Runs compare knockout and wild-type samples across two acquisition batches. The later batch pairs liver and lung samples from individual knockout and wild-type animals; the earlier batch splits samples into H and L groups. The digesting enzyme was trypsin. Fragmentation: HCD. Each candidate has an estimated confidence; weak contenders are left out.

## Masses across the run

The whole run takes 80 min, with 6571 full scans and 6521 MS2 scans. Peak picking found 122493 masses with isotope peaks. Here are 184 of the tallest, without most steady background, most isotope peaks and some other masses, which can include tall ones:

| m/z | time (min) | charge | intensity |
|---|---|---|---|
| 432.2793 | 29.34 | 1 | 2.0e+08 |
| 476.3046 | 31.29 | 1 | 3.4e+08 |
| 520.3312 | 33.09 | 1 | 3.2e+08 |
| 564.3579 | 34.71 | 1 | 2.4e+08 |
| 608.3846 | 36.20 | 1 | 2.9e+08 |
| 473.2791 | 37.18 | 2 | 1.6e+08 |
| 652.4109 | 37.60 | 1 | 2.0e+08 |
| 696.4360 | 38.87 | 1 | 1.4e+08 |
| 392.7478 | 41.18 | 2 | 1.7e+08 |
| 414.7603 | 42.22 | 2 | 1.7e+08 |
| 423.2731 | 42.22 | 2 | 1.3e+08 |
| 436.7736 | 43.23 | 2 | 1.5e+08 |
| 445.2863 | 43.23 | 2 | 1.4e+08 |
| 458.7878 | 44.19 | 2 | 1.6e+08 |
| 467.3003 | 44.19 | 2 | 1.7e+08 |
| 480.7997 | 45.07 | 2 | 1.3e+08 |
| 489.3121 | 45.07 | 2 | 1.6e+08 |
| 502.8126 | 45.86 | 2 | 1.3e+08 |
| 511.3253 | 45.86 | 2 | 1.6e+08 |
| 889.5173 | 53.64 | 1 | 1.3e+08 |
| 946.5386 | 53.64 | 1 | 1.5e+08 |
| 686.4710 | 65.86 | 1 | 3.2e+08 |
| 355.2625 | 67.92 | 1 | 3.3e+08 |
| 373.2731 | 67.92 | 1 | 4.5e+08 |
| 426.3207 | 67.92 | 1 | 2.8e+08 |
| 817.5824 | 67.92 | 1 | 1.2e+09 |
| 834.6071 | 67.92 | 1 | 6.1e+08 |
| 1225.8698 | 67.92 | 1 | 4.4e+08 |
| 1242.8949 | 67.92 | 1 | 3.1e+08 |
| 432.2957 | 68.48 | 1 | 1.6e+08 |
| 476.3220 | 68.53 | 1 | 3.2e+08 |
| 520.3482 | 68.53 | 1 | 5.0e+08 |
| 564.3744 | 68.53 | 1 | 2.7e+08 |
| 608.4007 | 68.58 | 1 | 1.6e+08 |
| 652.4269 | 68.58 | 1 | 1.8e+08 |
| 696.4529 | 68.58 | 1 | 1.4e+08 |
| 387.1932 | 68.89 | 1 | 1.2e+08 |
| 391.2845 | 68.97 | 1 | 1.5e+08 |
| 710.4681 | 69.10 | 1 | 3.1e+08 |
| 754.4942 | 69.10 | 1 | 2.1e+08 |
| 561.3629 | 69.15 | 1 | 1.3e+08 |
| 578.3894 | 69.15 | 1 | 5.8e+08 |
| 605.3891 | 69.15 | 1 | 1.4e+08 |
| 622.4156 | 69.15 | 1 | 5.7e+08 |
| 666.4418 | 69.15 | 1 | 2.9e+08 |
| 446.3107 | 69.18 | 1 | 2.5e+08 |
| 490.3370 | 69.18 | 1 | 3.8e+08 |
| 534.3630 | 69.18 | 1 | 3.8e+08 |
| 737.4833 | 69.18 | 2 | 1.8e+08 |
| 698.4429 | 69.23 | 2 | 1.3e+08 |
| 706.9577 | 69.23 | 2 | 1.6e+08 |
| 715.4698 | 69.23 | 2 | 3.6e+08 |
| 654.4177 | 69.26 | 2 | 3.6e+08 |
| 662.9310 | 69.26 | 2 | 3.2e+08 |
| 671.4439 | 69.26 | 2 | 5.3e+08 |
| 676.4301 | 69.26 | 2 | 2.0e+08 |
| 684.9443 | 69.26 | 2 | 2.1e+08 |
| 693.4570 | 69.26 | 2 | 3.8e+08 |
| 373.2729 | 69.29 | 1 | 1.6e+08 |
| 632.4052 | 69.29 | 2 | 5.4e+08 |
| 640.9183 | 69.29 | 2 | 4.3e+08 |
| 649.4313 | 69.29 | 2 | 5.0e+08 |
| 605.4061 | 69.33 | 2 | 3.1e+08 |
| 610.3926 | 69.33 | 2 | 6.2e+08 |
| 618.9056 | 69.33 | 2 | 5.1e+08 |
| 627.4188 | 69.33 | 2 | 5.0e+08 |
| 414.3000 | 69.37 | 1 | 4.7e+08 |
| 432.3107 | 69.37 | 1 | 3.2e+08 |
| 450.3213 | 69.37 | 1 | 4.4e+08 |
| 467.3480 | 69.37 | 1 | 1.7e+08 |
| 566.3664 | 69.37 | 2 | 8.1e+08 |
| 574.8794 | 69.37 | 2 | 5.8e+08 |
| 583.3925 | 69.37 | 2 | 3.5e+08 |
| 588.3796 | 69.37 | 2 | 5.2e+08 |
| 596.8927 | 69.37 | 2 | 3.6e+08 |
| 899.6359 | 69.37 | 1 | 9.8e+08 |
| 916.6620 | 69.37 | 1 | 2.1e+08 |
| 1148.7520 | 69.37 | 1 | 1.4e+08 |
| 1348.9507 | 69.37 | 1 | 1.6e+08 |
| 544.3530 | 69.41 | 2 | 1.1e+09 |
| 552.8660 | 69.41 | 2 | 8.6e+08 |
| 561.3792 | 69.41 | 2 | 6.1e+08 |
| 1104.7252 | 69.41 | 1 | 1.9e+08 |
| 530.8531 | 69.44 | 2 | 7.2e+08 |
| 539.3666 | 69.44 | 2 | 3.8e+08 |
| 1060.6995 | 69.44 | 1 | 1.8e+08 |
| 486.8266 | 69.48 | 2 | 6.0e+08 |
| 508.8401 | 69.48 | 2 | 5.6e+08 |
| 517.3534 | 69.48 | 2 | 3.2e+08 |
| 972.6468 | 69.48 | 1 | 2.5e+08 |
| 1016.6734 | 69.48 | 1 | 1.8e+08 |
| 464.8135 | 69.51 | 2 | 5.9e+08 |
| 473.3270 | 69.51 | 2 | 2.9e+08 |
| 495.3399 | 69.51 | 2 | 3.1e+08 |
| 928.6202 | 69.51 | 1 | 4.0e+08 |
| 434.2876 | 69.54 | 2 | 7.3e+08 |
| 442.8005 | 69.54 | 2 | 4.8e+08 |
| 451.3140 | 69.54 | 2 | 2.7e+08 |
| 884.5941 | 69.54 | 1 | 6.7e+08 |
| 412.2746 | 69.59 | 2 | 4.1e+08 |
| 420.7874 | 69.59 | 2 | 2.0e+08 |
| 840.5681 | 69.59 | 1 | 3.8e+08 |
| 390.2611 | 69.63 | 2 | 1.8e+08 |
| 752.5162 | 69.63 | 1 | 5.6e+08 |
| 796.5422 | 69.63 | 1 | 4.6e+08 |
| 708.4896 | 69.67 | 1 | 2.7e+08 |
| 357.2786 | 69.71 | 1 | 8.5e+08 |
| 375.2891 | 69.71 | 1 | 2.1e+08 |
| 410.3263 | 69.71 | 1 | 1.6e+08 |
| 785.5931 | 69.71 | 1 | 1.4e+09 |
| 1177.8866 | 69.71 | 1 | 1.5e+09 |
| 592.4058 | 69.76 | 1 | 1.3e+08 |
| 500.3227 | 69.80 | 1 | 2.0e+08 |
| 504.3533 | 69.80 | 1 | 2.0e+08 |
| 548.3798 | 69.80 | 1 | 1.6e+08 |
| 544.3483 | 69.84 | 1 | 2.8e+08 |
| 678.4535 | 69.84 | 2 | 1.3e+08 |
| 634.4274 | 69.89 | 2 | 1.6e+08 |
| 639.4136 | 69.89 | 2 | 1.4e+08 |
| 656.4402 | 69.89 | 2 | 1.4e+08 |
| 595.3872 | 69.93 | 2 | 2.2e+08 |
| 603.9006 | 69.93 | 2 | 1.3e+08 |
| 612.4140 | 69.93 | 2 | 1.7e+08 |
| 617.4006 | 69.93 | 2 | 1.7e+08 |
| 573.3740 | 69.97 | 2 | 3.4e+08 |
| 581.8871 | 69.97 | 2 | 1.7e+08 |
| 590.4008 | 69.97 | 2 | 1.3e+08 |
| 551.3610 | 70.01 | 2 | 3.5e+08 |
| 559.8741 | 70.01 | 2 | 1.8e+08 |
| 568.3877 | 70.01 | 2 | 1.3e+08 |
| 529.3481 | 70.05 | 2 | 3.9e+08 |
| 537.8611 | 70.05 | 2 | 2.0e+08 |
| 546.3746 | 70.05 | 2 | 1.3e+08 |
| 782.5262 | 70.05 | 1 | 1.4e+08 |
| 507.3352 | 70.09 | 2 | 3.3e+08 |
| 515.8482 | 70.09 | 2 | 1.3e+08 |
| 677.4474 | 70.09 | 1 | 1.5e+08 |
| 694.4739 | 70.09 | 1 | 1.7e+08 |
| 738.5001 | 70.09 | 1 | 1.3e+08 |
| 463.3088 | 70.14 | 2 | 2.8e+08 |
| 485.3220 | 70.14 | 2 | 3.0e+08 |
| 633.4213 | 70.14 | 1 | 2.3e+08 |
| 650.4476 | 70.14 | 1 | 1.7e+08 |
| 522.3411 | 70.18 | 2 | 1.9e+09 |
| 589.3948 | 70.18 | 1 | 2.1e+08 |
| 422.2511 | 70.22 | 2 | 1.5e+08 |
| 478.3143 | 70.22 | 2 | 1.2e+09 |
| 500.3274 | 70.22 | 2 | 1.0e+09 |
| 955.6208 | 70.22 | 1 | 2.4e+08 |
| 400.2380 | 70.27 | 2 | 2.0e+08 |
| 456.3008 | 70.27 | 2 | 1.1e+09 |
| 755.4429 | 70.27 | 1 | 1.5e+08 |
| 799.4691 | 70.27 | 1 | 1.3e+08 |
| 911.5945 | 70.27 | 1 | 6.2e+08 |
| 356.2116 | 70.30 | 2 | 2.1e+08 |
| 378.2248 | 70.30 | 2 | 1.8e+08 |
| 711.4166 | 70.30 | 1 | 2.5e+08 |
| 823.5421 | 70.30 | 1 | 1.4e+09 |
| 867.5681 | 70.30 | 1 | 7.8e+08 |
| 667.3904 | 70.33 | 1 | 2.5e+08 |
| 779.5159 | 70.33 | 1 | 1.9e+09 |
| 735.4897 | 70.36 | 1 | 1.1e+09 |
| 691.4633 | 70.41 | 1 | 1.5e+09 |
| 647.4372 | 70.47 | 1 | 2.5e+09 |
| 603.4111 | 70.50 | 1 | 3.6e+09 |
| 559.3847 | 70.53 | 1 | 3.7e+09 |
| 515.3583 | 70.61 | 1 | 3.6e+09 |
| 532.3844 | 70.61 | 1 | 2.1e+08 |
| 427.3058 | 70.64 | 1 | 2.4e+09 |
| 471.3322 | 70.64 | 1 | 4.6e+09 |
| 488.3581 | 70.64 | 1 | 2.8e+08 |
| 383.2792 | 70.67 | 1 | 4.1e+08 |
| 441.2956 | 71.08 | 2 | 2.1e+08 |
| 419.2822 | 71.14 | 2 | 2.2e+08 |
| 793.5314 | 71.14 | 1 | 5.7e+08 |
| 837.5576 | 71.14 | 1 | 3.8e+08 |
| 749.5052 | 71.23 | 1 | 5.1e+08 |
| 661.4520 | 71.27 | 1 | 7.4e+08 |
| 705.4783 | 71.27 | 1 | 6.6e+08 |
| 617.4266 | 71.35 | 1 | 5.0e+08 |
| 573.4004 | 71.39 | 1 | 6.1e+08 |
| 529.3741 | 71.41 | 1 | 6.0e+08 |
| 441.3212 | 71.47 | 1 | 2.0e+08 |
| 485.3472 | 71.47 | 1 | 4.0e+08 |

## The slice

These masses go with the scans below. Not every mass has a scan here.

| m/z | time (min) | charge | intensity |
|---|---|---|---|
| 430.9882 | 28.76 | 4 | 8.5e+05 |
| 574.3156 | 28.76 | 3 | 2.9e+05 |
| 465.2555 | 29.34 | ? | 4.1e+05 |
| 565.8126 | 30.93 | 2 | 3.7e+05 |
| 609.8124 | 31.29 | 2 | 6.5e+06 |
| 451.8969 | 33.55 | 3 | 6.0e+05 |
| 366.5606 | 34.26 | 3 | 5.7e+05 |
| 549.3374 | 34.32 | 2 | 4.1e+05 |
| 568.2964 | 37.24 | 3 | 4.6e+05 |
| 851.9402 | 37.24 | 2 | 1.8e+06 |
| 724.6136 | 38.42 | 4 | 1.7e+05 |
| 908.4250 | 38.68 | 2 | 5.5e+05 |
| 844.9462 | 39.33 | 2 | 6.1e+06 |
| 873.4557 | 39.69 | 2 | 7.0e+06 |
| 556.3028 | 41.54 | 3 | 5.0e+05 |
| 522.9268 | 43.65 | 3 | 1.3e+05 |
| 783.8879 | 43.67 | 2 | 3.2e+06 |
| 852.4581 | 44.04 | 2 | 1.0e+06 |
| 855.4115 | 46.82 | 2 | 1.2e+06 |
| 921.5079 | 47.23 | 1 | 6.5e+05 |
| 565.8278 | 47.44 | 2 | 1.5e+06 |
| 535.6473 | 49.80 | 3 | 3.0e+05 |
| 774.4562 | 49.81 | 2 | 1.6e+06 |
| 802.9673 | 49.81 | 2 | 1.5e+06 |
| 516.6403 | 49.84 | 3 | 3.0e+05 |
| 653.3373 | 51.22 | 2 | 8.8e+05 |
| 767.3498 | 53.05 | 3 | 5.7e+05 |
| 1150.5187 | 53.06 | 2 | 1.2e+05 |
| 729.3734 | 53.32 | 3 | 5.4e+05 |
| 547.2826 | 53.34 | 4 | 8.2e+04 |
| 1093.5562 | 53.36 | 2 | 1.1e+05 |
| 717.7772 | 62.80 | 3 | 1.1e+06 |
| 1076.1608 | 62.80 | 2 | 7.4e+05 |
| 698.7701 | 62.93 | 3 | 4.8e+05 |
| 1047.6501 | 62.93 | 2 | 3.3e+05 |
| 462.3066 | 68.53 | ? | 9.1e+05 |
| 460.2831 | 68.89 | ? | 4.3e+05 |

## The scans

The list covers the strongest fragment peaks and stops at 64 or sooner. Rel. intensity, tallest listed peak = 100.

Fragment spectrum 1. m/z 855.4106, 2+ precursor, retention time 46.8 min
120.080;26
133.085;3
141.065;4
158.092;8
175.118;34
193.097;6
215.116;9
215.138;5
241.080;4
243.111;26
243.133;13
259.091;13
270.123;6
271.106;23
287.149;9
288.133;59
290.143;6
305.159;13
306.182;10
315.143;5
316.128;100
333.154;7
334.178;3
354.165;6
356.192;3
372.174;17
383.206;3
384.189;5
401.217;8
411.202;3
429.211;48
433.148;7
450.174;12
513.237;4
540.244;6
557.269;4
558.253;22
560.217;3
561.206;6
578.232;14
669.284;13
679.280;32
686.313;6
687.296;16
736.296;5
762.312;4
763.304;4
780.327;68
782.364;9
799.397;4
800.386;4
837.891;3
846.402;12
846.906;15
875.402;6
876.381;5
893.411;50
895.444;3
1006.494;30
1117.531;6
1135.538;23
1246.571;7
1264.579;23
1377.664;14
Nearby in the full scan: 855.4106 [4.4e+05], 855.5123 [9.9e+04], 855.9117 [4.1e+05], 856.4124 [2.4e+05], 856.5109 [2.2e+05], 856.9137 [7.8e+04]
Potential peptides: no reliable match

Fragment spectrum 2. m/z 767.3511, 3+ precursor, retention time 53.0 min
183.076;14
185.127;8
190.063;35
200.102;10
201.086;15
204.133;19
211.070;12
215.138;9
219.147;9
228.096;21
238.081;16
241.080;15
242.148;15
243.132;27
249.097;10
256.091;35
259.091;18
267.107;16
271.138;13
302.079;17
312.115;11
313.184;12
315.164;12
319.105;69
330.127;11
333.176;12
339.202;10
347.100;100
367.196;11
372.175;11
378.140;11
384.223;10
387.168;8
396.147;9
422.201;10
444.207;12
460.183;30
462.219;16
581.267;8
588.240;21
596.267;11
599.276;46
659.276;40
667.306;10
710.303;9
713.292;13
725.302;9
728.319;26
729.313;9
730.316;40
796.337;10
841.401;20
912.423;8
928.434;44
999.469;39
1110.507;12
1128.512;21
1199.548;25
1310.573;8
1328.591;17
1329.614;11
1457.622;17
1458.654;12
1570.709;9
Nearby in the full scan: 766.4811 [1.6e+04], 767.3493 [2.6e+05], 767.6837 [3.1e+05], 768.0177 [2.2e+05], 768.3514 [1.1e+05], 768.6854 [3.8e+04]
Potential peptides: {"(cam)-C(cam)ELQAALEEAEASLEHEEGK": "highly likely"}
Fragment annotation:
y_2+ +GK	204.133
y_3+ +E	333.176
y_4+ +E	462.219
y_5+ +H	599.276
y_6+ +E	728.319
y_7+ +L	841.401
y_8+ +S	928.434
y_9+ +A	999.469
y_10+ +E	1128.512
y_11+ +A	1199.548
y_12+ +E	1328.591
y_13+ +E	1457.622
y_13++	729.313
y_14+ +L	1570.709
b_2+ +(cam)-C(cam)E	347.100
b_3+ +L	460.183
b_4+ +Q	588.240
b_5+ +A	659.276
b_6+ +A	730.316
y_3-H2O+	315.164
y_4-H2O+	444.207
y_5-H2O+	581.267
y_6-H2O+	710.303
y_10-H2O+	1110.507
y_12-H2O+	1310.573
y_17-NH3++	912.423
b_6-NH3+	713.292
a_1+	190.063
a_2+	319.105
int(EA-H2O)	183.076
int(AL)	185.127
int(QA)	200.102
int(EA)	201.086
int(EL-CO)	215.138
int(EE-H2O)	241.080
int(LQ)	242.148
int(EL)	243.132
int(EH-H2O)	249.097
int(EE)	259.091
int(EH)	267.107
int(QAA)	271.138
int(EEA-H2O)	312.115
int(LQA)	313.184
int(EEA)	330.127
int(LEE)	372.175
int(EHE-H2O)	378.140
int(LQAA)	384.223
int(EHE)	396.147

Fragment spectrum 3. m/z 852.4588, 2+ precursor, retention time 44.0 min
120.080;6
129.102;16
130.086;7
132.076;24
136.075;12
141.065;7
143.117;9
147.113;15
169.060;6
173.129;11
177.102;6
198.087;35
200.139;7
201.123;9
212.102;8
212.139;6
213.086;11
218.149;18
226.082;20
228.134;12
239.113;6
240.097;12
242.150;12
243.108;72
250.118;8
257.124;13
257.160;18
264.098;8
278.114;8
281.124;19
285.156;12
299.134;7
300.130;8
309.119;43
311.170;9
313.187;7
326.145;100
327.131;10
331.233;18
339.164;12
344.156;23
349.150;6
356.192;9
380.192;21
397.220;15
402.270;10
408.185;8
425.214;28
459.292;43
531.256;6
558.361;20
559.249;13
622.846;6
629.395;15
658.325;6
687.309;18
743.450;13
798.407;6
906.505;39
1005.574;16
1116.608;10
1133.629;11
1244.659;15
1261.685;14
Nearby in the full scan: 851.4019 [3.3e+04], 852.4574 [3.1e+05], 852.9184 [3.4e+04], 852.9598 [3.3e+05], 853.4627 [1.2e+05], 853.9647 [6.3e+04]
Potential peptides: {"(cam)-GQTVQQVYNAVGALAK": "more likely than not"}
Fragment annotation:
y_1+ +K	147.113
y_2+ +A	218.149
y_3+ +L	331.233
y_4+ +A	402.270
y_5+ +G	459.292
y_6+ +V	558.361
y_7+ +A	629.395
y_9+ +YN	906.505
y_10+ +V	1005.574
y_11+ +Q	1133.629
y_12+ +Q	1261.685
b_2+ +(cam)-GQ	243.108
b_3+ +T	344.156
b_7+	798.407
y_1-H2O+	129.102
y_1-NH3+	130.086
y_2-H2O+	200.139
y_2-NH3+	201.123
y_11-NH3+	1116.608
y_12-NH3+	1244.659
b_2-NH3+	226.082
b_3-H2O+	326.145
b_3-NH3+	327.131
b_4-H2O+	425.214
int(VQ)	228.134
int(GAL)	242.150
int(YN-CO)	250.118
int(QQ)	257.124
int(YN)	278.114
int(NAV)	285.156
int(GALA)	313.187
int(YNA)	349.150
int(VQQ)	356.192
immonium Y	136.075

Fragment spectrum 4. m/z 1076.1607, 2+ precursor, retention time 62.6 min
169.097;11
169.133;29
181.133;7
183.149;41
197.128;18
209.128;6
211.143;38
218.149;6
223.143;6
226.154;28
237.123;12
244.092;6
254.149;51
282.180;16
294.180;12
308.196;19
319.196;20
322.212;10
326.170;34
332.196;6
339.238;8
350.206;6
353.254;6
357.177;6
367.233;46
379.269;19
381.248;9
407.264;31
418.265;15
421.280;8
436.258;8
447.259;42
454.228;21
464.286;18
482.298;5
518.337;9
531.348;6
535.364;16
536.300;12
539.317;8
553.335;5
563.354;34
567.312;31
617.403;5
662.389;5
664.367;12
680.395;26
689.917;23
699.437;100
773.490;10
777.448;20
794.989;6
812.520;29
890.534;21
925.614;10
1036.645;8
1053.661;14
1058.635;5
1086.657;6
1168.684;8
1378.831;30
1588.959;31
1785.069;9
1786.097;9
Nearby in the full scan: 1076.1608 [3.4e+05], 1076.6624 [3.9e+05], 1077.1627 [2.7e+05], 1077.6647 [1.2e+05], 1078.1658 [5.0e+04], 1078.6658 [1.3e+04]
Potential peptides: {"(cam)-VPLPVPLPLDQIIPAIVTAK": "more likely than not"}
Fragment annotation:
y_2+ +AK	218.149
y_3+ +T	319.196
y_4+ +V	418.265
y_5+ +I	531.348
y_7+ +PA	699.437
y_8+ +I	812.520
y_10+ +QI	1053.661
y_11+ +D	1168.684
y_13+ +PL	1378.831
y_13++	689.917
y_15+ +PL	1588.959
y_15++	794.989
y_17+ +PV	1785.069
b_2+ +(cam)-VP	254.149
b_3+ +L	367.233
b_4+ +P	464.286
b_5+ +V	563.354
b_7+ +PL	773.490
y_10-NH3+	1036.645
a_2+	226.154
a_3+	339.238
int(PA)	169.097
int(PV-CO)	169.133
int(PL-CO)	183.149
int(PV)	197.128
int(PL)	211.143
int(DQ)	244.092
int(IPA)	282.180
int(PVP)	294.180
int(PLP)	308.196
int(PLD)	326.170
int(LDQ)	357.177
int(PAIV)	381.248
int(PLPV)	407.264
int(PLPL)	421.280
int(PLDQ)	454.228
int(PAIVT)	482.298
int(PAIVTA)	553.335
int(PLDQI)	567.312
int(PLPVPL)	617.403
int(PLPLDQ)	664.367
int(PLDQII)	680.395

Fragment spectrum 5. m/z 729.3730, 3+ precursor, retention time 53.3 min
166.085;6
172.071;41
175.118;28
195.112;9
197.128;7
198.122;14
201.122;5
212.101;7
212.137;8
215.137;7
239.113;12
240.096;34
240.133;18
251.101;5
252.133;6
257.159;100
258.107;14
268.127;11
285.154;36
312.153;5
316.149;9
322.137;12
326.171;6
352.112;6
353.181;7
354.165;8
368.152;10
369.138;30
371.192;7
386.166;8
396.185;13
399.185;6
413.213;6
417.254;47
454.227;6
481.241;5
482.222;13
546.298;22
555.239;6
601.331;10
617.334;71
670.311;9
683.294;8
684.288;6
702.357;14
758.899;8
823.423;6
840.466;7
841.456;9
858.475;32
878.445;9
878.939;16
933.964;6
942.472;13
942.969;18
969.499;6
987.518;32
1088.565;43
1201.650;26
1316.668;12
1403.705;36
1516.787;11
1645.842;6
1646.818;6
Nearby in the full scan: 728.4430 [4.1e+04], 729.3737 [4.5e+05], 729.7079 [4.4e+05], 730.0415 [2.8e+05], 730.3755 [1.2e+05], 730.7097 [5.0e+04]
Potential peptides: {"(cam)-NLQQEISDLTEQIAEGGKR": "highly likely"}
Fragment annotation:
y_1+ +R	175.118
y_4+ +GGK	417.254
y_5+ +E	546.298
y_6+ +A	617.334
y_8+ +QI	858.475
y_9+ +E	987.518
y_10+ +T	1088.565
y_11+ +L	1201.650
y_11++	601.331
y_12+ +D	1316.668
y_13+ +S	1403.705
y_13++	702.357
y_14+ +I	1516.787
y_14++	758.899
y_15+ +E	1645.842
y_15++	823.423
b_1+ +(cam)-N	172.071
b_2+ +L	285.154
b_3+ +Q	413.213
b_5+ +QE	670.311
y_8-H2O+	840.466
y_8-NH3+	841.456
y_9-H2O+	969.499
y_16-H2O++	878.445
y_16-NH3++	878.939
y_17-H2O++	942.472
y_17-NH3++	942.969
b_2-NH3+	268.127
b_3-NH3+	396.185
a_2+	257.159
int(LT-H2O)	197.128
int(IS)	201.122
int(LT)	215.137
int(QE-H2O)	240.096
int(QE)	258.107
int(ISD)	316.149
int(QEI-H2O)	353.181
int(QQE-H2O)	368.152
int(QEI)	371.192
int(QQE)	386.166

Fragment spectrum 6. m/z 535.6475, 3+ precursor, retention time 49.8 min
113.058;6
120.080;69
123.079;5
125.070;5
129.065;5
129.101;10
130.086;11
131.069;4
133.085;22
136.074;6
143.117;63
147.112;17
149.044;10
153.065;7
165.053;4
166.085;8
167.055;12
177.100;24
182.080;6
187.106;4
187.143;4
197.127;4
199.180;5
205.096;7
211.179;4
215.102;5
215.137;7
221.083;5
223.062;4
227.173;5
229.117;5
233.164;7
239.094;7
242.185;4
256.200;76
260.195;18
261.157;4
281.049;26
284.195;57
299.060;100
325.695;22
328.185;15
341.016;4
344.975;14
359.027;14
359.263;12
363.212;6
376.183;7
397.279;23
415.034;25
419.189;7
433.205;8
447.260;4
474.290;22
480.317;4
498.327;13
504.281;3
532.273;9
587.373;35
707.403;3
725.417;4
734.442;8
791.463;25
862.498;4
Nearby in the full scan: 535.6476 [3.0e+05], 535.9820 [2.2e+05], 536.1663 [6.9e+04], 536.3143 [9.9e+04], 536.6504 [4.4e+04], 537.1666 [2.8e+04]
Potential peptides: {"(cam)-LLLTSTGAGFIDVIK": "more likely than not"}
Fragment annotation:
y_1+ +K	147.112
y_2+ +I	260.195
y_3+ +V	359.263
y_4+ +D	474.290
y_5+ +I	587.373
y_6+ +F	734.442
y_7+ +G	791.463
y_8+ +A	862.498
b_2+ +(cam)-LL	284.195
b_3+ +L	397.279
b_4+ +T	498.327
y_1-H2O+	129.101
y_1-NH3+	130.086
y_2-H2O+	242.185
b_4-H2O+	480.317
b_7-H2O+	725.417
a_1+	143.117
a_2+	256.200
int(GA)	129.065
int(GF-CO)	177.100
int(DV-CO)	187.106
int(LT-CO)	187.143
int(LT-H2O)	197.127
int(LL-CO)	199.180
int(GF)	205.096
int(DV)	215.102
int(LT)	215.137
int(LL)	227.173
int(ID)	229.117
int(FI-CO)	233.164
int(FI)	261.157
int(IDV)	328.185
int(FID)	376.183
int(GFID)	433.205
immonium F	120.080

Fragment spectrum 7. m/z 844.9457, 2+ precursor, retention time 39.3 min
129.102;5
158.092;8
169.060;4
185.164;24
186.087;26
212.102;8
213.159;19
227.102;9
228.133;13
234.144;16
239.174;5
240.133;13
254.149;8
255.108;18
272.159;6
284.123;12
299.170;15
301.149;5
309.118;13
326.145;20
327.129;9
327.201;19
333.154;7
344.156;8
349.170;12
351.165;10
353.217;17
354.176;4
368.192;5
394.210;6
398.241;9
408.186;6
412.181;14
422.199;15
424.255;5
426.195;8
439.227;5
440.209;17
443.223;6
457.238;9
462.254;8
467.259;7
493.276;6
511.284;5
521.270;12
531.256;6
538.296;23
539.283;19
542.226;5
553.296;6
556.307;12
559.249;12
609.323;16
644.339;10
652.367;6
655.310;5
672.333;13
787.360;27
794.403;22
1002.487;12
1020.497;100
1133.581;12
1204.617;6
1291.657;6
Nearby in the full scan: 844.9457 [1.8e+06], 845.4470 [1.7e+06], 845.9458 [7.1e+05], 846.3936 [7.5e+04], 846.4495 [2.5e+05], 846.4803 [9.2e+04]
Potential peptides: {"VLNASAIPEGQFIDSK": "almost certain"}
Fragment annotation:
y_2+ +SK	234.144
y_3+ +D	349.170
y_4+ +I	462.254
y_5+ +F	609.323
y_7+ +GQ	794.403
y_9+ +PE	1020.497
y_10+ +I	1133.581
y_11+ +A	1204.617
y_12+ +S	1291.657
b_2+ +VL	213.159
b_3+ +N	327.201
b_4+ +A	398.241
b_6+ +SA	556.307
y_1-H2O+	129.102
y_9-H2O+	1002.487
b_5-H2O+	467.259
b_6-H2O+	538.296
b_6-NH3+	539.283
b_7-NH3+	652.367
a_2+	185.164
int(NA-CO)	158.092
int(NA)	186.087
int(PE)	227.102
int(LN)	228.133
int(SAI-H2O)	254.149
int(SAI)	272.159
int(PEG)	284.123
int(LNA)	299.170
int(GQF)	333.154
int(NASA)	344.156
int(PEGQ)	412.181
int(PEGQF)	559.249
int(PEGQFI)	672.333

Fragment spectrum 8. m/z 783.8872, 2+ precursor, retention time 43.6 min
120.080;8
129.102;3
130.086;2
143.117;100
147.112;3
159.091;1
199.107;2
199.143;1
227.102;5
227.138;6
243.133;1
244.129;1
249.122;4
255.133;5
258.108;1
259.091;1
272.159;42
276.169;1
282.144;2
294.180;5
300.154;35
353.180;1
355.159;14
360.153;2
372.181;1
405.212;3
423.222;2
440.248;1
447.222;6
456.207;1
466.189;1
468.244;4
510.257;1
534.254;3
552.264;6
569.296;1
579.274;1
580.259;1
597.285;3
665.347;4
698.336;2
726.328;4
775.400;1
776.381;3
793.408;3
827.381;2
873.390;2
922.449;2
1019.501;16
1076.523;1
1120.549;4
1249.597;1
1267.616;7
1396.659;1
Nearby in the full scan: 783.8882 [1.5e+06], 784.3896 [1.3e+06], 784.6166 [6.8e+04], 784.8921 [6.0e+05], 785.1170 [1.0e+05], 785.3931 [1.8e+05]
Potential peptides: {"(cam)-IEFTPEQIEEFK": "highly likely"}
Fragment annotation:
y_1+ +K	147.112
y_2+ +F	294.180
y_3+ +E	423.222
y_4+ +E	552.264
y_5+ +I	665.347
y_6+ +Q	793.408
y_7+ +E	922.449
y_8+ +P	1019.501
y_8++	510.257
y_9+ +T	1120.549
y_10+ +F	1267.616
y_11+ +E	1396.659
b_2+ +(cam)-IE	300.154
b_3+ +F	447.222
y_1-H2O+	129.102
y_1-NH3+	130.086
y_2-H2O+	276.169
y_3-H2O+	405.212
y_4-H2O+	534.254
y_6-H2O+	775.400
y_6-NH3+	776.381
y_10-H2O+	1249.597
b_2-H2O+	282.144
a_1+	143.117
a_2+	272.159
int(TP)	199.107
int(PE)	227.102
int(IE)	243.133
int(FT)	249.122
int(EQ)	258.108
int(EE)	259.091
int(PEQ)	355.159
int(TPEQ)	456.207
int(PEQI)	468.244
int(PEQIE)	597.285
int(PEQIEE)	726.328
immonium F	120.080

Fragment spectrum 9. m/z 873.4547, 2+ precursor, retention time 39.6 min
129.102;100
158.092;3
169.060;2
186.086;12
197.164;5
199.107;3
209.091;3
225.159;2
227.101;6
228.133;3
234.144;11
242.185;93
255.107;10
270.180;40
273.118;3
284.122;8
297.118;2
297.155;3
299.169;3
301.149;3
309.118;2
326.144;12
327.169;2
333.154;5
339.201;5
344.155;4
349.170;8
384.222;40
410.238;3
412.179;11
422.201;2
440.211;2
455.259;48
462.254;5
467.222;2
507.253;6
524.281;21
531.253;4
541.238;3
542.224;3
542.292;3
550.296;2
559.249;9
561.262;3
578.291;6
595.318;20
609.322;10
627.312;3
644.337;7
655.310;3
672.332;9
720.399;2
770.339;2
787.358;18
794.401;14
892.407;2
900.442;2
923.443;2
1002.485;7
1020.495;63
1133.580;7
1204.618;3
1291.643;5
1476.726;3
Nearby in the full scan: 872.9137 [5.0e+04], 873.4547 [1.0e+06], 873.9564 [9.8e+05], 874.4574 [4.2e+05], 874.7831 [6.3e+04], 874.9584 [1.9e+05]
Against scan 7, the neutral mass is about 57.02 Da heavier. Recurring here: scan 7's y_3+, y_4+, y_5+, y_7+, y_9+, y_10+, y_11+ and y_12+. Shifted by that mass: scan 7's b_2+ to 270.180, b_3+ to 384.222, b_4+ to 455.259.
Potential peptides: {"(cam)-VLNASAIPEGQFIDSK": "more likely than not"}
Fragment annotation:
y_2+ +SK	234.144
y_3+ +D	349.170
y_4+ +I	462.254
y_5+ +F	609.322
y_7+ +GQ	794.401
y_8+ +E	923.443
y_9+ +P	1020.495
y_10+ +I	1133.580
y_11+ +A	1204.618
y_12+ +S	1291.643
y_14+ +NA	1476.726
b_2+ +(cam)-VL	270.180
b_3+ +N	384.222
b_4+ +A	455.259
b_5+ +S	542.292
y_9-H2O+	1002.485
b_5-H2O+	524.281
b_6-H2O+	595.318
a_1+	129.102
a_2+	242.185
int(NA-CO)	158.092
int(NA)	186.086
int(PE-CO)	199.107
int(PE-H2O)	209.091
int(PE)	227.101
int(LN)	228.133
int(NAS-H2O)	255.107
int(NAS)	273.118
int(PEG)	284.122
int(LNA)	299.169
int(GQF)	333.154
int(NASA)	344.155
int(PEGQ)	412.179
int(PEGQF)	559.249
int(PEGQFI)	672.332

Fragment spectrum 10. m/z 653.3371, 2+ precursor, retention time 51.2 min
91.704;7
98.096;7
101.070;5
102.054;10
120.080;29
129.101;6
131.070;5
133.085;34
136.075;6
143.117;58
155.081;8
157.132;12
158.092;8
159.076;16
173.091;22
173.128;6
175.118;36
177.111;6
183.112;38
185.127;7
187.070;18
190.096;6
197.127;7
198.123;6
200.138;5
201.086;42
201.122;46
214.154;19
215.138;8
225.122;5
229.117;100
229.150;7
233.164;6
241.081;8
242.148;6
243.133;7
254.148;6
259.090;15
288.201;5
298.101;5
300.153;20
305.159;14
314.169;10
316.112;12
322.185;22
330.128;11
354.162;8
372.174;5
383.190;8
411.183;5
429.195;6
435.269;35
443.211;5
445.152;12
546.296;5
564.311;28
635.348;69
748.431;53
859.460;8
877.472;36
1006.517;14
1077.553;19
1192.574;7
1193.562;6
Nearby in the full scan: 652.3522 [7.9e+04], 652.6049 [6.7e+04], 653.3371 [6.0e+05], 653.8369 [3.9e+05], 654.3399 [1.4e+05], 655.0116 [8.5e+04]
Potential peptides: {"IDAEELAEIFR": "almost certain"}
Fragment annotation:
y_1+ +R	175.118
y_2+ +F	322.185
y_3+ +I	435.269
y_4+ +E	564.311
y_5+ +A	635.348
y_6+ +L	748.431
y_7+ +E	877.472
y_8+ +E	1006.517
y_9+ +A	1077.553
y_10+ +D	1192.574
b_2+ +ID	229.117
b_3+ +A	300.153
b_4+ +E	429.195
y_1-NH3+	158.092
y_2-NH3+	305.159
y_4-H2O+	546.296
y_7-H2O+	859.460
b_4-H2O+	411.183
a_2+	201.122
int(LA-CO)	157.132
int(DA-CO)	159.076
int(AE-CO)	173.091
int(LA)	185.127
int(DA)	187.070
int(AE)	201.086
int(EL-CO)	215.138
int(EL-H2O)	225.122
int(EE-H2O)	241.081
int(EL)	243.133
int(EE)	259.090
int(DAE-H2O)	298.101
int(ELA)	314.169
int(DAE)	316.112
int(AEE)	330.128
int(EEL-H2O)	354.162
int(EEL)	372.174
int(AEEL)	443.211
int(DAEE)	445.152
immonium E	102.054
immonium F	120.080

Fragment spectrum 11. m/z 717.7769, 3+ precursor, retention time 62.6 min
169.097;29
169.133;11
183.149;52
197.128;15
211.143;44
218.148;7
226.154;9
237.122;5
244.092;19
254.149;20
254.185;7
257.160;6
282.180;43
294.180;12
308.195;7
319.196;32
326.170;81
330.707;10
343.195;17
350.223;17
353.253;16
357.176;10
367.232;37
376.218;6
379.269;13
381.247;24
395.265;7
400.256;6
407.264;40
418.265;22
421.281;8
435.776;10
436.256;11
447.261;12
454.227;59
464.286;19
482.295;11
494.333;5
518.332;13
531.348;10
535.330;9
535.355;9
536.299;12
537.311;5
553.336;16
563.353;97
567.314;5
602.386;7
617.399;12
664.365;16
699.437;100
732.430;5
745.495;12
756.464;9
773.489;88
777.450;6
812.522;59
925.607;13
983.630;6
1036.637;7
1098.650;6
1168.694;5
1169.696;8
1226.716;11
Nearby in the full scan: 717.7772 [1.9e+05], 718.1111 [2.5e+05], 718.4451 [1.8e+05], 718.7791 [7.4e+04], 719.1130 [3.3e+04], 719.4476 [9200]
Potential peptides: {"(cam)-VPLPVPLPLDQIIPAIVTAK": "more likely than not"}
Fragment annotation:
y_2+ +AK	218.148
y_3+ +T	319.196
y_4+ +V	418.265
y_5+ +I	531.348
y_6+ +A	602.386
y_7+ +P	699.437
y_7++	350.223
y_8+ +I	812.522
y_9+ +I	925.607
y_11+ +DQ	1168.694
b_2+ +(cam)-VP	254.149
b_3+ +L	367.232
b_4+ +P	464.286
b_5+ +V	563.353
b_7+ +PL	773.489
b_9+ +PL	983.630
b_10+ +D	1098.650
b_11+ +Q	1226.716
y_4-H2O+	400.256
y_10-NH3+	1036.637
y_10-H2O++	518.332
a_2+	226.154
a_5+	535.355
a_7+	745.495
int(PA)	169.097
int(PV-CO)	169.133
int(PL-CO)	183.149
int(PV)	197.128
int(PL)	211.143
int(DQ)	244.092
int(IPA)	282.180
int(PVP)	294.180
int(PLP)	308.195
int(PLD)	326.170
int(LDQ)	357.176
int(PAIV)	381.247
int(IIPA)	395.265
int(PLPV)	407.264
int(PLPL)	421.281
int(PLDQ)	454.227
int(PAIVT)	482.295
int(PAIVTA)	553.336
int(PLDQI)	567.314
int(PLPVPL)	617.399
int(PLPLDQ)	664.365

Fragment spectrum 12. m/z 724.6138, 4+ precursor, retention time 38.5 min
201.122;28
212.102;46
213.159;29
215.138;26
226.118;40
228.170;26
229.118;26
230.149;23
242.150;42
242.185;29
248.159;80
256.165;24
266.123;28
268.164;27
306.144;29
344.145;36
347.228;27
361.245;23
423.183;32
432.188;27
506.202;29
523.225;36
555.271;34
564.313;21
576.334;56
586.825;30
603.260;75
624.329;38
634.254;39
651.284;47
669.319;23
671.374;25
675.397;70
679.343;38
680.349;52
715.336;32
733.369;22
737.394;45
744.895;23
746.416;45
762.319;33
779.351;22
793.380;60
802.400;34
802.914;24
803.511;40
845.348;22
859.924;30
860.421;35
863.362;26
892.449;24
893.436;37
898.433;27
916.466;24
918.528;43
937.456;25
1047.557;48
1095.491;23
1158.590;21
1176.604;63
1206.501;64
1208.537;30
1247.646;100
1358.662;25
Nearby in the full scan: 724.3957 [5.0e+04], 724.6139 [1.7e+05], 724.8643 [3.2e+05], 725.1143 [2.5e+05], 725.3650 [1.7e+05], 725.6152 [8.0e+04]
Potential peptides: {"(cam)-ALQEAHQQTLDDLQAEEDKVNTLTK": "less likely", "ALQEAH(cam)QQTLDDLQAEEDKVNTLTK": "less likely"}
Too few site-determining ions to place the modification firmly.
Fragment annotation under the best match:
y_2+ +TK	248.159
y_3+ +L	361.245
y_5+ +NT	576.334
y_6+ +V	675.397
y_7+ +K	803.511
y_8+ +D	918.528
y_9+ +E	1047.557
y_10+ +E	1176.604
y_11+ +A	1247.646
y_11++	624.329
y_13++ +LQ	744.895
y_14++ +D	802.400
y_15++ +D	859.924
y_16++ +L	916.466
b_2+ +(cam)-AL	242.150
b_15++	860.421
y_2-H2O+	230.149
y_10-H2O+	1158.590
y_12-NH3+	1358.662
y_12-H2O++	679.343
int(LDD)	344.145

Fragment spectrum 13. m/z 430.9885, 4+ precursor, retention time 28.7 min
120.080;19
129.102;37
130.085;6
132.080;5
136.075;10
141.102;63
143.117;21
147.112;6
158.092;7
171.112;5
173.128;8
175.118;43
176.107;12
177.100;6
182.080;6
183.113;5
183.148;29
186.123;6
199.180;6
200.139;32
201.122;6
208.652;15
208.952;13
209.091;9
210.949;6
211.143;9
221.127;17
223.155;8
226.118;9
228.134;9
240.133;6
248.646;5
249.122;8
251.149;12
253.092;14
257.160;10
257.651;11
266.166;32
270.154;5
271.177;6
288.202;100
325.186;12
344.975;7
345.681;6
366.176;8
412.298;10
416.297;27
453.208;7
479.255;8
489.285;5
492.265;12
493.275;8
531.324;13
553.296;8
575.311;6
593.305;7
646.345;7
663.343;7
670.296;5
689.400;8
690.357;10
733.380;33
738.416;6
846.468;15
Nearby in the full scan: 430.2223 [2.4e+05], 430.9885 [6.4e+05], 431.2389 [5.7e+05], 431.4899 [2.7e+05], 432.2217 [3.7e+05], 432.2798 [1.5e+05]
Potential peptides: {"(cam)-KPLNIDHLSDDKLR": "highly likely"}
Fragment annotation:
y_1+ +R	175.118
y_2+ +L	288.202
y_3+ +K	416.297
y_3++	208.652
y_4+ +D	531.324
y_4++	266.166
y_5+ +D	646.345
y_6+ +S	733.380
y_7+ +L	846.468
y_8++ +H	492.265
y_11++ +NID	663.343
b_1+ +(cam)-K	186.123
b_6+	738.416
y_1-NH3+	158.092
y_2-NH3+	271.177
y_3-NH3++	200.139
y_4-H2O++	257.160
y_4-NH3++	257.651
b_4-NH3+	493.275
int(LS-CO)	173.128
int(LS-H2O)	183.113
int(PL-CO)	183.148
int(LS)	201.122
int(PL)	211.143
int(HL-CO)	223.155
int(LN)	228.134
int(HL)	251.149
int(DH)	253.092
int(PLN)	325.186
int(IDH)	366.176
int(DHLS)	453.208
int(PLNID)	553.296
int(PLNIDH)	690.357

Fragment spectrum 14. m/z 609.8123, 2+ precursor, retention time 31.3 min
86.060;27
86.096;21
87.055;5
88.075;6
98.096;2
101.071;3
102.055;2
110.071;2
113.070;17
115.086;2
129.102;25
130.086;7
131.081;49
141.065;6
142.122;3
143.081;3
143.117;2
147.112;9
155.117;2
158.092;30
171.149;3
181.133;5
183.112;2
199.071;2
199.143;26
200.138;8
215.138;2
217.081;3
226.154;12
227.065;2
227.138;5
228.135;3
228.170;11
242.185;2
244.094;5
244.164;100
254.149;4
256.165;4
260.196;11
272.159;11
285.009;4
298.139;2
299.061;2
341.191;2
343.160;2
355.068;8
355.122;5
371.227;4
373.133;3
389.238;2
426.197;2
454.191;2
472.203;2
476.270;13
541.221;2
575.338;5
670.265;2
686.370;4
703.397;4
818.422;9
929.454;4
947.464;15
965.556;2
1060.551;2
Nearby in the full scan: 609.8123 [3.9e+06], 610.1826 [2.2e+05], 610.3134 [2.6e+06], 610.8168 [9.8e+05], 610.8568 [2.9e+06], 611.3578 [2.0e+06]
Potential peptides: {"(cam)-TLEDQVSELK": "highly likely"}
Fragment annotation:
y_1+ +K	147.112
y_2+ +L	260.196
y_3+ +E	389.238
y_4+ +S	476.270
y_5+ +V	575.338
y_6+ +Q	703.397
y_7+ +D	818.422
y_8+ +E	947.464
y_9+ +L	1060.551
b_2+ +(cam)-TL	272.159
y_1-H2O+	129.102
y_1-NH3+	130.086
y_2-H2O+	242.185
y_3-H2O+	371.227
y_6-NH3+	686.370
y_8-H2O+	929.454
b_2-H2O+	254.149
a_1+	131.081
a_2+	244.164
int(SE-H2O)	199.071
int(QV-CO)	200.138
int(SE)	217.081
int(QV)	228.135
int(DQ)	244.094
int(DQV)	343.160
int(EDQ-H2O)	355.122
int(EDQ)	373.133
int(EDQV)	472.203
immonium L/I	86.096
immonium Q	101.071
immonium E	102.055

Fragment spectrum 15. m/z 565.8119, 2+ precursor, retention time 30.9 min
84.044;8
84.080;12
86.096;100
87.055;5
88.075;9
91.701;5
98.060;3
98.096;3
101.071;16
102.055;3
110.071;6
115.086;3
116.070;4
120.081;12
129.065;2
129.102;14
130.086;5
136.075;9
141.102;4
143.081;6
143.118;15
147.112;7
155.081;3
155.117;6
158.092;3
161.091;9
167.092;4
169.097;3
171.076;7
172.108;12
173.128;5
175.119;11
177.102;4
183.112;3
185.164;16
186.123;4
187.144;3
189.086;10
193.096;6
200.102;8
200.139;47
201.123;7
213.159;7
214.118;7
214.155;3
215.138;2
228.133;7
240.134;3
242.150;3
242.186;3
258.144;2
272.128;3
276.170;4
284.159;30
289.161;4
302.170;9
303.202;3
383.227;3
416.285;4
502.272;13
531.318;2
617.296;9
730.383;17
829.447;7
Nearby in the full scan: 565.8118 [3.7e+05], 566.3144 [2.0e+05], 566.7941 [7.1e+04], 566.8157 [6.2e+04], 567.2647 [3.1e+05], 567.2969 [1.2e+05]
Potential peptides: {"TSLVLDNVNR": "almost certain"}
Fragment annotation:
y_1+ +R	175.119
y_2+ +N	289.161
y_4+ +NV	502.272
y_5+ +D	617.296
y_6+ +L	730.383
y_7+ +V	829.447
b_2+ +TS	189.086
b_3+ +L	302.170
y_1-NH3+	158.092
b_2-H2O+	171.076
b_3-H2O+	284.159
b_4-H2O+	383.227
a_2+	161.091
int(SL-CO)	173.128
int(SL-H2O)	183.112
int(LV-CO)	185.164
int(NV-CO)	186.123
int(SL)	201.123
int(LV)	213.159
int(NV)	214.118
immonium L/I	86.096
immonium N	87.055

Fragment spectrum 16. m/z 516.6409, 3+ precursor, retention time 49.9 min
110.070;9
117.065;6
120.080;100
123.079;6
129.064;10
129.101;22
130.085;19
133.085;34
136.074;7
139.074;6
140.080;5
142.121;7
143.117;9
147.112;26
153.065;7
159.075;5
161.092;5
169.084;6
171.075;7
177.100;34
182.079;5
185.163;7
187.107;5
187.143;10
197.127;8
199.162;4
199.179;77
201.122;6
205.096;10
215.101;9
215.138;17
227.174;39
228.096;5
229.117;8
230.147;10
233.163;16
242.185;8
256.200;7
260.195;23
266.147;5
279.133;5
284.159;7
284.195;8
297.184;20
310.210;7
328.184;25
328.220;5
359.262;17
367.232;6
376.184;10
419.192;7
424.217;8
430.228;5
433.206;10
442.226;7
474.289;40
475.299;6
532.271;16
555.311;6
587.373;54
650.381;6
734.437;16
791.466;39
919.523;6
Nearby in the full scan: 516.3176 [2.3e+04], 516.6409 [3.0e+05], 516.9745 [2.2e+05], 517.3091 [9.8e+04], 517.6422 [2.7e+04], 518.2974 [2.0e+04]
Potential peptides: {"LLLTSTGAGFIDVIK": "almost certain"}
Fragment annotation:
y_1+ +K	147.112
y_2+ +I	260.195
y_3+ +V	359.262
y_4+ +D	474.289
y_5+ +I	587.373
y_6+ +F	734.437
y_7+ +G	791.466
y_9+ +GA	919.523
b_2+ +LL	227.174
y_1-H2O+	129.101
y_1-NH3+	130.085
y_2-H2O+	242.185
a_2+	199.179
int(GA)	129.064
int(TG)	159.075
int(GF-CO)	177.100
int(DV-CO)	187.107
int(LT-CO)	187.143
int(LT-H2O)	197.127
int(ID-CO)	201.122
int(GF)	205.096
int(DV)	215.101
int(LT)	215.138
int(ID)	229.117
int(LLT-H2O)	310.210
int(IDV)	328.184
int(LLT)	328.220
int(FID)	376.184
int(GFID)	433.206
immonium F	120.080

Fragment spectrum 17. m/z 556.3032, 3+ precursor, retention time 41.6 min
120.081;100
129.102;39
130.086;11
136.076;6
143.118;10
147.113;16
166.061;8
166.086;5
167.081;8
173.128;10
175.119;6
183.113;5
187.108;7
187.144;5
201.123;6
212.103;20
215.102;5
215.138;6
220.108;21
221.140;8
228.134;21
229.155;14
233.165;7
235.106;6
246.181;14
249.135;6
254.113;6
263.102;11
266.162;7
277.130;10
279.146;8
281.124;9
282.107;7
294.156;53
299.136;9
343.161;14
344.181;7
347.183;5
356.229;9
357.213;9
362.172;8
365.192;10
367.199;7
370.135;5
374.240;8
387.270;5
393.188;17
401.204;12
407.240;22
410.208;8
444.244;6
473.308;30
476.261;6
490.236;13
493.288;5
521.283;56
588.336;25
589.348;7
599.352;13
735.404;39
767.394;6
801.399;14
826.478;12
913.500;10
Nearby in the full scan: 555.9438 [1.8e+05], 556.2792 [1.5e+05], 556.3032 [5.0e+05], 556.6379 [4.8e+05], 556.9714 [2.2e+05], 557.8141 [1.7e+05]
Potential peptides: {"(cam)-VHINPNSLFDVQVK": "about even", "VH(cam)INPNSLFDVQVK": "less likely"}
Too few site-determining ions to place the modification firmly.
Fragment annotation under the best match:
y_1+ +K	147.113
y_2+ +V	246.181
y_3+ +Q	374.240
y_4+ +V	473.308
y_5+ +D	588.336
y_6+ +F	735.404
b_2+ +(cam)-VH	294.156
b_3+ +I	407.240
b_4+ +N	521.283
b_7++ +PNS	410.208
y_1-NH3+	130.086
y_2-NH3+	229.155
y_3-H2O+	356.229
y_3-NH3+	357.213
b_7-H2O+	801.399
b_7-H2O++	401.204
a_1+	129.102
a_2+	266.162
a_4+	493.288
int(SL-CO)	173.128
int(SL-H2O)	183.113
int(DV-CO)	187.108
int(SL)	201.123
int(NP)	212.103
int(DV)	215.102
int(IN)	228.134
int(FD-CO)	235.106
int(FD)	263.102
int(PNS-H2O)	281.124
int(PNS)	299.136
int(DVQ)	343.161
int(FDV)	362.172
int(HIN)	365.192
immonium F	120.081

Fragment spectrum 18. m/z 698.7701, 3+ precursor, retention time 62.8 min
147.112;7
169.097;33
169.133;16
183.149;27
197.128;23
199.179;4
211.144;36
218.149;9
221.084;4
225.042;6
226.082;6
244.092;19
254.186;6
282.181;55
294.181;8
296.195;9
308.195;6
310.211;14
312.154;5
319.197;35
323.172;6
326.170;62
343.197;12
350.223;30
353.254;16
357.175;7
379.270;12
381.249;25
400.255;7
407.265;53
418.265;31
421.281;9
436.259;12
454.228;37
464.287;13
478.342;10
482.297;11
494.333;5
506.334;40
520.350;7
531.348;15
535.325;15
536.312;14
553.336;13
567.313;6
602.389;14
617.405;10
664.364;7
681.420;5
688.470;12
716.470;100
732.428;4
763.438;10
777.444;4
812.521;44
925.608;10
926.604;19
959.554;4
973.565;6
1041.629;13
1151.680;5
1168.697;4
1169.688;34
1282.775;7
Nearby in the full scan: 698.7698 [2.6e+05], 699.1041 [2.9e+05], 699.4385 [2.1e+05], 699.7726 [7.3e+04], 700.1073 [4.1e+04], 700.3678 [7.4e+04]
Potential peptides: {"VPLPVPLPLDQIIPAIVTAK": "almost certain"}
Fragment annotation:
y_1+ +K	147.112
y_2+ +A	218.149
y_3+ +T	319.197
y_4+ +V	418.265
y_5+ +I	531.348
y_6+ +A	602.389
y_7++ +P	350.223
y_8+ +I	812.521
y_9+ +I	925.608
y_11+ +DQ	1168.697
b_2+ +VP	197.128
b_3+ +L	310.211
b_4+ +P	407.265
b_5+ +V	506.334
b_7+ +PL	716.470
b_9+ +PL	926.604
b_10+ +D	1041.629
b_11+ +Q	1169.688
b_12+ +I	1282.775
y_4-H2O+	400.255
y_7-H2O+	681.420
b_11-H2O+	1151.680
a_2+	169.133
a_4+	379.270
a_7+	688.470
int(PA)	169.097
int(PL-CO)	183.149
int(PL)	211.144
int(DQ)	244.092
int(IPA)	282.181
int(PVP)	294.181
int(PLP)	308.195
int(PLD)	326.170
int(LDQ)	357.175
int(PAIV)	381.249
int(PLPL)	421.281
int(PLDQ)	454.228
int(PAIVT)	482.297
int(PAIVTA)	553.336
int(PLDQI)	567.313
int(PLPLDQ)	664.364

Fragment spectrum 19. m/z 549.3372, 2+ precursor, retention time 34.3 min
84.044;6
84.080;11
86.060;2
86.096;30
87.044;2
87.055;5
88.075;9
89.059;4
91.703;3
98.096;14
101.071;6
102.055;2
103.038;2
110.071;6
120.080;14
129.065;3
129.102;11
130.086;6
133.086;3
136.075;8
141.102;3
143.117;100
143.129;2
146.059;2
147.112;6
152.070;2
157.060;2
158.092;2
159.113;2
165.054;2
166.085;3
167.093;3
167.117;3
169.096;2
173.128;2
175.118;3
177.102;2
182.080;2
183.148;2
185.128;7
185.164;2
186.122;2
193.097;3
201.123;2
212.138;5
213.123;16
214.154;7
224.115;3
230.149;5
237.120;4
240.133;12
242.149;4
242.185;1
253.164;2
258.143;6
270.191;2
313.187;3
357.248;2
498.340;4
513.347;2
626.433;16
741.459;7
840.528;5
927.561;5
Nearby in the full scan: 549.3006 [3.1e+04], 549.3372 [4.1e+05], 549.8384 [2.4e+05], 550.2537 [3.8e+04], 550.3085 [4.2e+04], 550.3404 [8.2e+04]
Potential peptides: {"(cam)-LSVDLRPLK": "highly likely"}
Fragment annotation:
y_1+ +K	147.112
y_3+ +PL	357.248
y_4+ +R	513.347
y_5+ +L	626.433
y_6+ +D	741.459
y_7+ +V	840.528
y_8+ +S	927.561
b_2+ +(cam)-LS	258.143
y_1-H2O+	129.102
y_1-NH3+	130.086
y_2-H2O+	242.185
b_2-H2O+	240.133
a_1+	143.117
a_2+	230.149
int(LR)	270.191
immonium K-NH3	84.080
immonium L/I	86.096

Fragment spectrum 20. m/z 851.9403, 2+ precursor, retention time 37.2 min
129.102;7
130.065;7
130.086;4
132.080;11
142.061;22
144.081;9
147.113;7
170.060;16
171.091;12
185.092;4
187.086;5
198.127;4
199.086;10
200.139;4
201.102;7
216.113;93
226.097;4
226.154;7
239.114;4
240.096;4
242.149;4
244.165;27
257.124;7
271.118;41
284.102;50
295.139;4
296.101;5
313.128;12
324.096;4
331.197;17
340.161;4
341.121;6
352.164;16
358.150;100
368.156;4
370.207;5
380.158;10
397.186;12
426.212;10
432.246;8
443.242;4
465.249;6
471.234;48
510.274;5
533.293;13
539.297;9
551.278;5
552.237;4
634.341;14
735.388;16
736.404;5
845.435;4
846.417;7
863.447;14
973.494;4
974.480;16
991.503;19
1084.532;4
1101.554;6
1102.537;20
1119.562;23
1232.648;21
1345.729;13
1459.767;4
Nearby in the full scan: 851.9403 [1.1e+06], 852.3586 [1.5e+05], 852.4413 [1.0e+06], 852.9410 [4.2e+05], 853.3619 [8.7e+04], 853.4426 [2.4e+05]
Potential peptides: {"(cam)-WNLLQQQTTTTSPK": "highly likely"}
Fragment annotation:
y_1+ +K	147.113
y_2+ +P	244.165
y_3+ +S	331.197
y_4+ +T	432.246
y_5+ +T	533.293
y_6+ +T	634.341
y_7+ +T	735.388
y_8+ +Q	863.447
y_9+ +Q	991.503
y_10+ +Q	1119.562
y_11+ +L	1232.648
y_12+ +L	1345.729
y_13+ +N	1459.767
b_2+ +(cam)-WN	358.150
b_3+ +L	471.234
y_1-H2O+	129.102
y_1-NH3+	130.086
y_2-H2O+	226.154
y_8-H2O+	845.435
y_8-NH3+	846.417
y_9-H2O+	973.494
y_9-NH3+	974.480
y_10-H2O+	1101.554
y_10-NH3+	1102.537
y_10-H2O++	551.278
b_2-NH3+	341.121
a_1+	216.113
a_3+	443.242
int(SP)	185.092
int(LQ)	242.149
int(QQ)	257.124
int(LQQ)	370.207

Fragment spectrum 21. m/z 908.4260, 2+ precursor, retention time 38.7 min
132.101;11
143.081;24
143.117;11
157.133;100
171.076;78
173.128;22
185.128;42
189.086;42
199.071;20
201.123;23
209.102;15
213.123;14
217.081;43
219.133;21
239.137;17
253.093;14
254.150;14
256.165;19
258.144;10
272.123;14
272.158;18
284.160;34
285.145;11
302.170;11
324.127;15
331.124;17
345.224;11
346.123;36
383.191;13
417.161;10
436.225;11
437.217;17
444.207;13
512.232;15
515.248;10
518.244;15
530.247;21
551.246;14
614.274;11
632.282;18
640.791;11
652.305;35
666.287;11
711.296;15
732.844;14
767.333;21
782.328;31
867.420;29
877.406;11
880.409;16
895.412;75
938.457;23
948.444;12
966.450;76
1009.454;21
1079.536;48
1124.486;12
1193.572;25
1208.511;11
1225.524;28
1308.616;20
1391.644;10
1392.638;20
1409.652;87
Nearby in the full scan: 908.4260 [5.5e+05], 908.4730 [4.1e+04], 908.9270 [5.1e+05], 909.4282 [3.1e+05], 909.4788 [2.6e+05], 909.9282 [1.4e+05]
Potential peptides: {"AISEELDHALNDM(cam)TSI": "more likely than not"}
Fragment annotation:
y_1+ +I	132.101
y_2+ +S	219.133
b_2+ +AI	185.128
b_3+ +S	272.158
b_5+ +EE	530.247
b_8+ +LDH	895.412
b_9+ +A	966.450
b_10+ +L	1079.536
b_11+ +N	1193.572
b_12+ +D	1308.616
y_2-H2O+	201.123
y_3-H2O+	302.170
b_3-H2O+	254.150
b_4-H2O+	383.191
b_5-H2O+	512.232
b_8-H2O+	877.406
b_9-H2O+	948.444
a_2+	157.133
a_8+	867.420
a_9+	938.457
int(DHA)	324.127
int(SEE)	346.123

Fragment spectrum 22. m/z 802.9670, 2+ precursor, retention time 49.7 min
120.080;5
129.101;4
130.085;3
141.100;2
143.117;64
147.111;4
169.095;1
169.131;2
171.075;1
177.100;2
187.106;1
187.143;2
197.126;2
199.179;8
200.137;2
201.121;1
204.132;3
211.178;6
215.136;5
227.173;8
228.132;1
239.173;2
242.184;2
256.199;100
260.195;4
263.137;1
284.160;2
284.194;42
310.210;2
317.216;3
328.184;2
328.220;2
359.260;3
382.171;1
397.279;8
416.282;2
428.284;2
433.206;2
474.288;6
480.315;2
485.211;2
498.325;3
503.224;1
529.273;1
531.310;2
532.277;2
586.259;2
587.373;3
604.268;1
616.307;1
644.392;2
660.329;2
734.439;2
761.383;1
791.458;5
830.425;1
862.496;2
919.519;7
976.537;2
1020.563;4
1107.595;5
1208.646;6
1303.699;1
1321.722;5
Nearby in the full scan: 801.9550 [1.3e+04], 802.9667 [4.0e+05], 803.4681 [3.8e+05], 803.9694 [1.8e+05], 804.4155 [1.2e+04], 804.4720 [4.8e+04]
Against scan 16, the neutral mass is about 57.02 Da heavier. Recurring here: that scan's y_1+, y_2+, y_3+, y_4+, y_5+, y_6+, y_7+ and y_9+. Shifted by that mass: scan 16's b_2+ to 284.194.
Potential peptides: {"(cam)-LLLTSTGAGFIDVIK": "more likely than not"}
Fragment annotation:
y_1+ +K	147.111
y_2+ +I	260.195
y_3+ +V	359.260
y_4+ +D	474.288
y_5+ +I	587.373
y_6+ +F	734.439
y_7+ +G	791.458
y_8+ +A	862.496
y_9+ +G	919.519
y_10+ +T	1020.563
y_11+ +S	1107.595
y_12+ +T	1208.646
y_13+ +L	1321.722
b_2+ +(cam)-LL	284.194
b_3+ +L	397.279
b_4+ +T	498.325
y_1-H2O+	129.101
y_1-NH3+	130.085
y_2-H2O+	242.184
b_4-H2O+	480.315
a_1+	143.117
a_2+	256.199
int(LT-CO)	187.143
int(LT-H2O)	197.126
int(LL-CO)	199.179
int(LT)	215.136
int(LL)	227.173
int(LLT-H2O)	310.210
int(IDV)	328.184
int(LLT)	328.220
int(GFID)	433.206
immonium F	120.080

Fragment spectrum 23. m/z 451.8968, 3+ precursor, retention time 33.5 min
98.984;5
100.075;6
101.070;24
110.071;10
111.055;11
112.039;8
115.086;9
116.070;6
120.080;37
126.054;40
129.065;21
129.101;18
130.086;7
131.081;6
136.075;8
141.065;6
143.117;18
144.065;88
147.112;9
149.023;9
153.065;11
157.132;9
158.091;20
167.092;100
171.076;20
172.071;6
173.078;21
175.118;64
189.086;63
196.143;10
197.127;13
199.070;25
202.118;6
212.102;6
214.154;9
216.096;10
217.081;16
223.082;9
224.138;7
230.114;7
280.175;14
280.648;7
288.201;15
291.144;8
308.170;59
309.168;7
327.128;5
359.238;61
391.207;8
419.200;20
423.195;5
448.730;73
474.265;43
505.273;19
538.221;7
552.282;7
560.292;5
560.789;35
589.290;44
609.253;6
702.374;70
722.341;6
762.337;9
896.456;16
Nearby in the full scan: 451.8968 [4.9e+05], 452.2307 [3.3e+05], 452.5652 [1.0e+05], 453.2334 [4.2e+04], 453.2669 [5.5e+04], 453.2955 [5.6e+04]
Potential peptides: {"DTQLH(cam)LDDALR": "less likely", "DTQIH(cam)LDDALR": "less likely", "DTQLH(cam)LDDAIR": "less likely"}
The sequence fits with Ile and with Leu.
Fragment annotation under the best match:
y_1+ +R	175.118
y_2+ +L	288.201
y_3+ +A	359.238
y_4+ +D	474.265
y_5+ +D	589.290
y_6+ +L	702.374
y_7+ +H(cam)	896.456
y_7++	448.730
y_8++ +L	505.273
b_2+ +DT	217.081
y_1-NH3+	158.091
y_9-H2O++	560.292
y_9-NH3++	560.789
b_2-H2O+	199.070
b_3-H2O+	327.128
a_2+	189.086
int(TQ-CO)	202.118
int(TQ-H2O)	212.102
int(TQ)	230.114
int(LH(cam)-CO)	280.175
int(LH(cam))	308.170
int(H(cam)LD)	423.195
int(H(cam)LDD)	538.221
immonium Q	101.070
immonium H	110.071

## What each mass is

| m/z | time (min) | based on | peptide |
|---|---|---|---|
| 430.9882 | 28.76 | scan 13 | (cam)-KPLNIDHLSDDKLR |
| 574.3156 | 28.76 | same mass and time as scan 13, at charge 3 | (cam)-KPLNIDHLSDDKLR |
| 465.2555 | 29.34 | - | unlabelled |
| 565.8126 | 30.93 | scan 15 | TSLVLDNVNR |
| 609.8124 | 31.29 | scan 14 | (cam)-TLEDQVSELK |
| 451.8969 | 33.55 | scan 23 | DTQLH(cam)LDDALR (I or L uncertain) |
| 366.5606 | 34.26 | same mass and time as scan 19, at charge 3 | (cam)-LSVDLRPLK |
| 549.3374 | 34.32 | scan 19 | (cam)-LSVDLRPLK |
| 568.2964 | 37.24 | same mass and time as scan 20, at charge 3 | (cam)-WNLLQQQTTTTSPK |
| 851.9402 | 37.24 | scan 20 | (cam)-WNLLQQQTTTTSPK |
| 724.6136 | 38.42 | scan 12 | (cam)-ALQEAHQQTLDDLQAEEDKVNTLTK (only a guess) |
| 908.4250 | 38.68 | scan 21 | AISEELDHALNDM(cam)TSI (uncertain) |
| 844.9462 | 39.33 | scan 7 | VLNASAIPEGQFIDSK |
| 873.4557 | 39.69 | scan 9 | (cam)-VLNASAIPEGQFIDSK (uncertain) |
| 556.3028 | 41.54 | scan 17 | (cam)-VHINPNSLFDVQVK (uncertain) |
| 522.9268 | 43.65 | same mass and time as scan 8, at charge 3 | (cam)-IEFTPEQIEEFK |
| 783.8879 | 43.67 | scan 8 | (cam)-IEFTPEQIEEFK |
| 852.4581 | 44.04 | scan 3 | (cam)-GQTVQQVYNAVGALAK (uncertain) |
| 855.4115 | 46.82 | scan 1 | unlabelled |
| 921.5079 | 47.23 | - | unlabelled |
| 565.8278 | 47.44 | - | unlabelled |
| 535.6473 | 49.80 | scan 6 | (cam)-LLLTSTGAGFIDVIK (uncertain) |
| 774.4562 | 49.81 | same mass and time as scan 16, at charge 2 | LLLTSTGAGFIDVIK |
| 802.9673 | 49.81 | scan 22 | (cam)-LLLTSTGAGFIDVIK (uncertain) |
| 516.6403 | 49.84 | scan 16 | LLLTSTGAGFIDVIK |
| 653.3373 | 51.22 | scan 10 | IDAEELAEIFR |
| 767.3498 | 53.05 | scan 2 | (cam)-C(cam)ELQAALEEAEASLEHEEGK |
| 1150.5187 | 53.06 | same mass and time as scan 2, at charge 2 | (cam)-C(cam)ELQAALEEAEASLEHEEGK |
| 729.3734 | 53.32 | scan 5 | (cam)-NLQQEISDLTEQIAEGGKR |
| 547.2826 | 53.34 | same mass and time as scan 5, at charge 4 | (cam)-NLQQEISDLTEQIAEGGKR |
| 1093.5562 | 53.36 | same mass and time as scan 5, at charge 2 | (cam)-NLQQEISDLTEQIAEGGKR |
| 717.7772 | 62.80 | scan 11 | (cam)-VPLPVPLPLDQIIPAIVTAK (uncertain) |
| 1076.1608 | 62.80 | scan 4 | (cam)-VPLPVPLPLDQIIPAIVTAK (uncertain) |
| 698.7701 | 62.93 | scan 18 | VPLPVPLPLDQIIPAIVTAK |
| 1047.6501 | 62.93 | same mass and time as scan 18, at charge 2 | VPLPVPLPLDQIIPAIVTAK |
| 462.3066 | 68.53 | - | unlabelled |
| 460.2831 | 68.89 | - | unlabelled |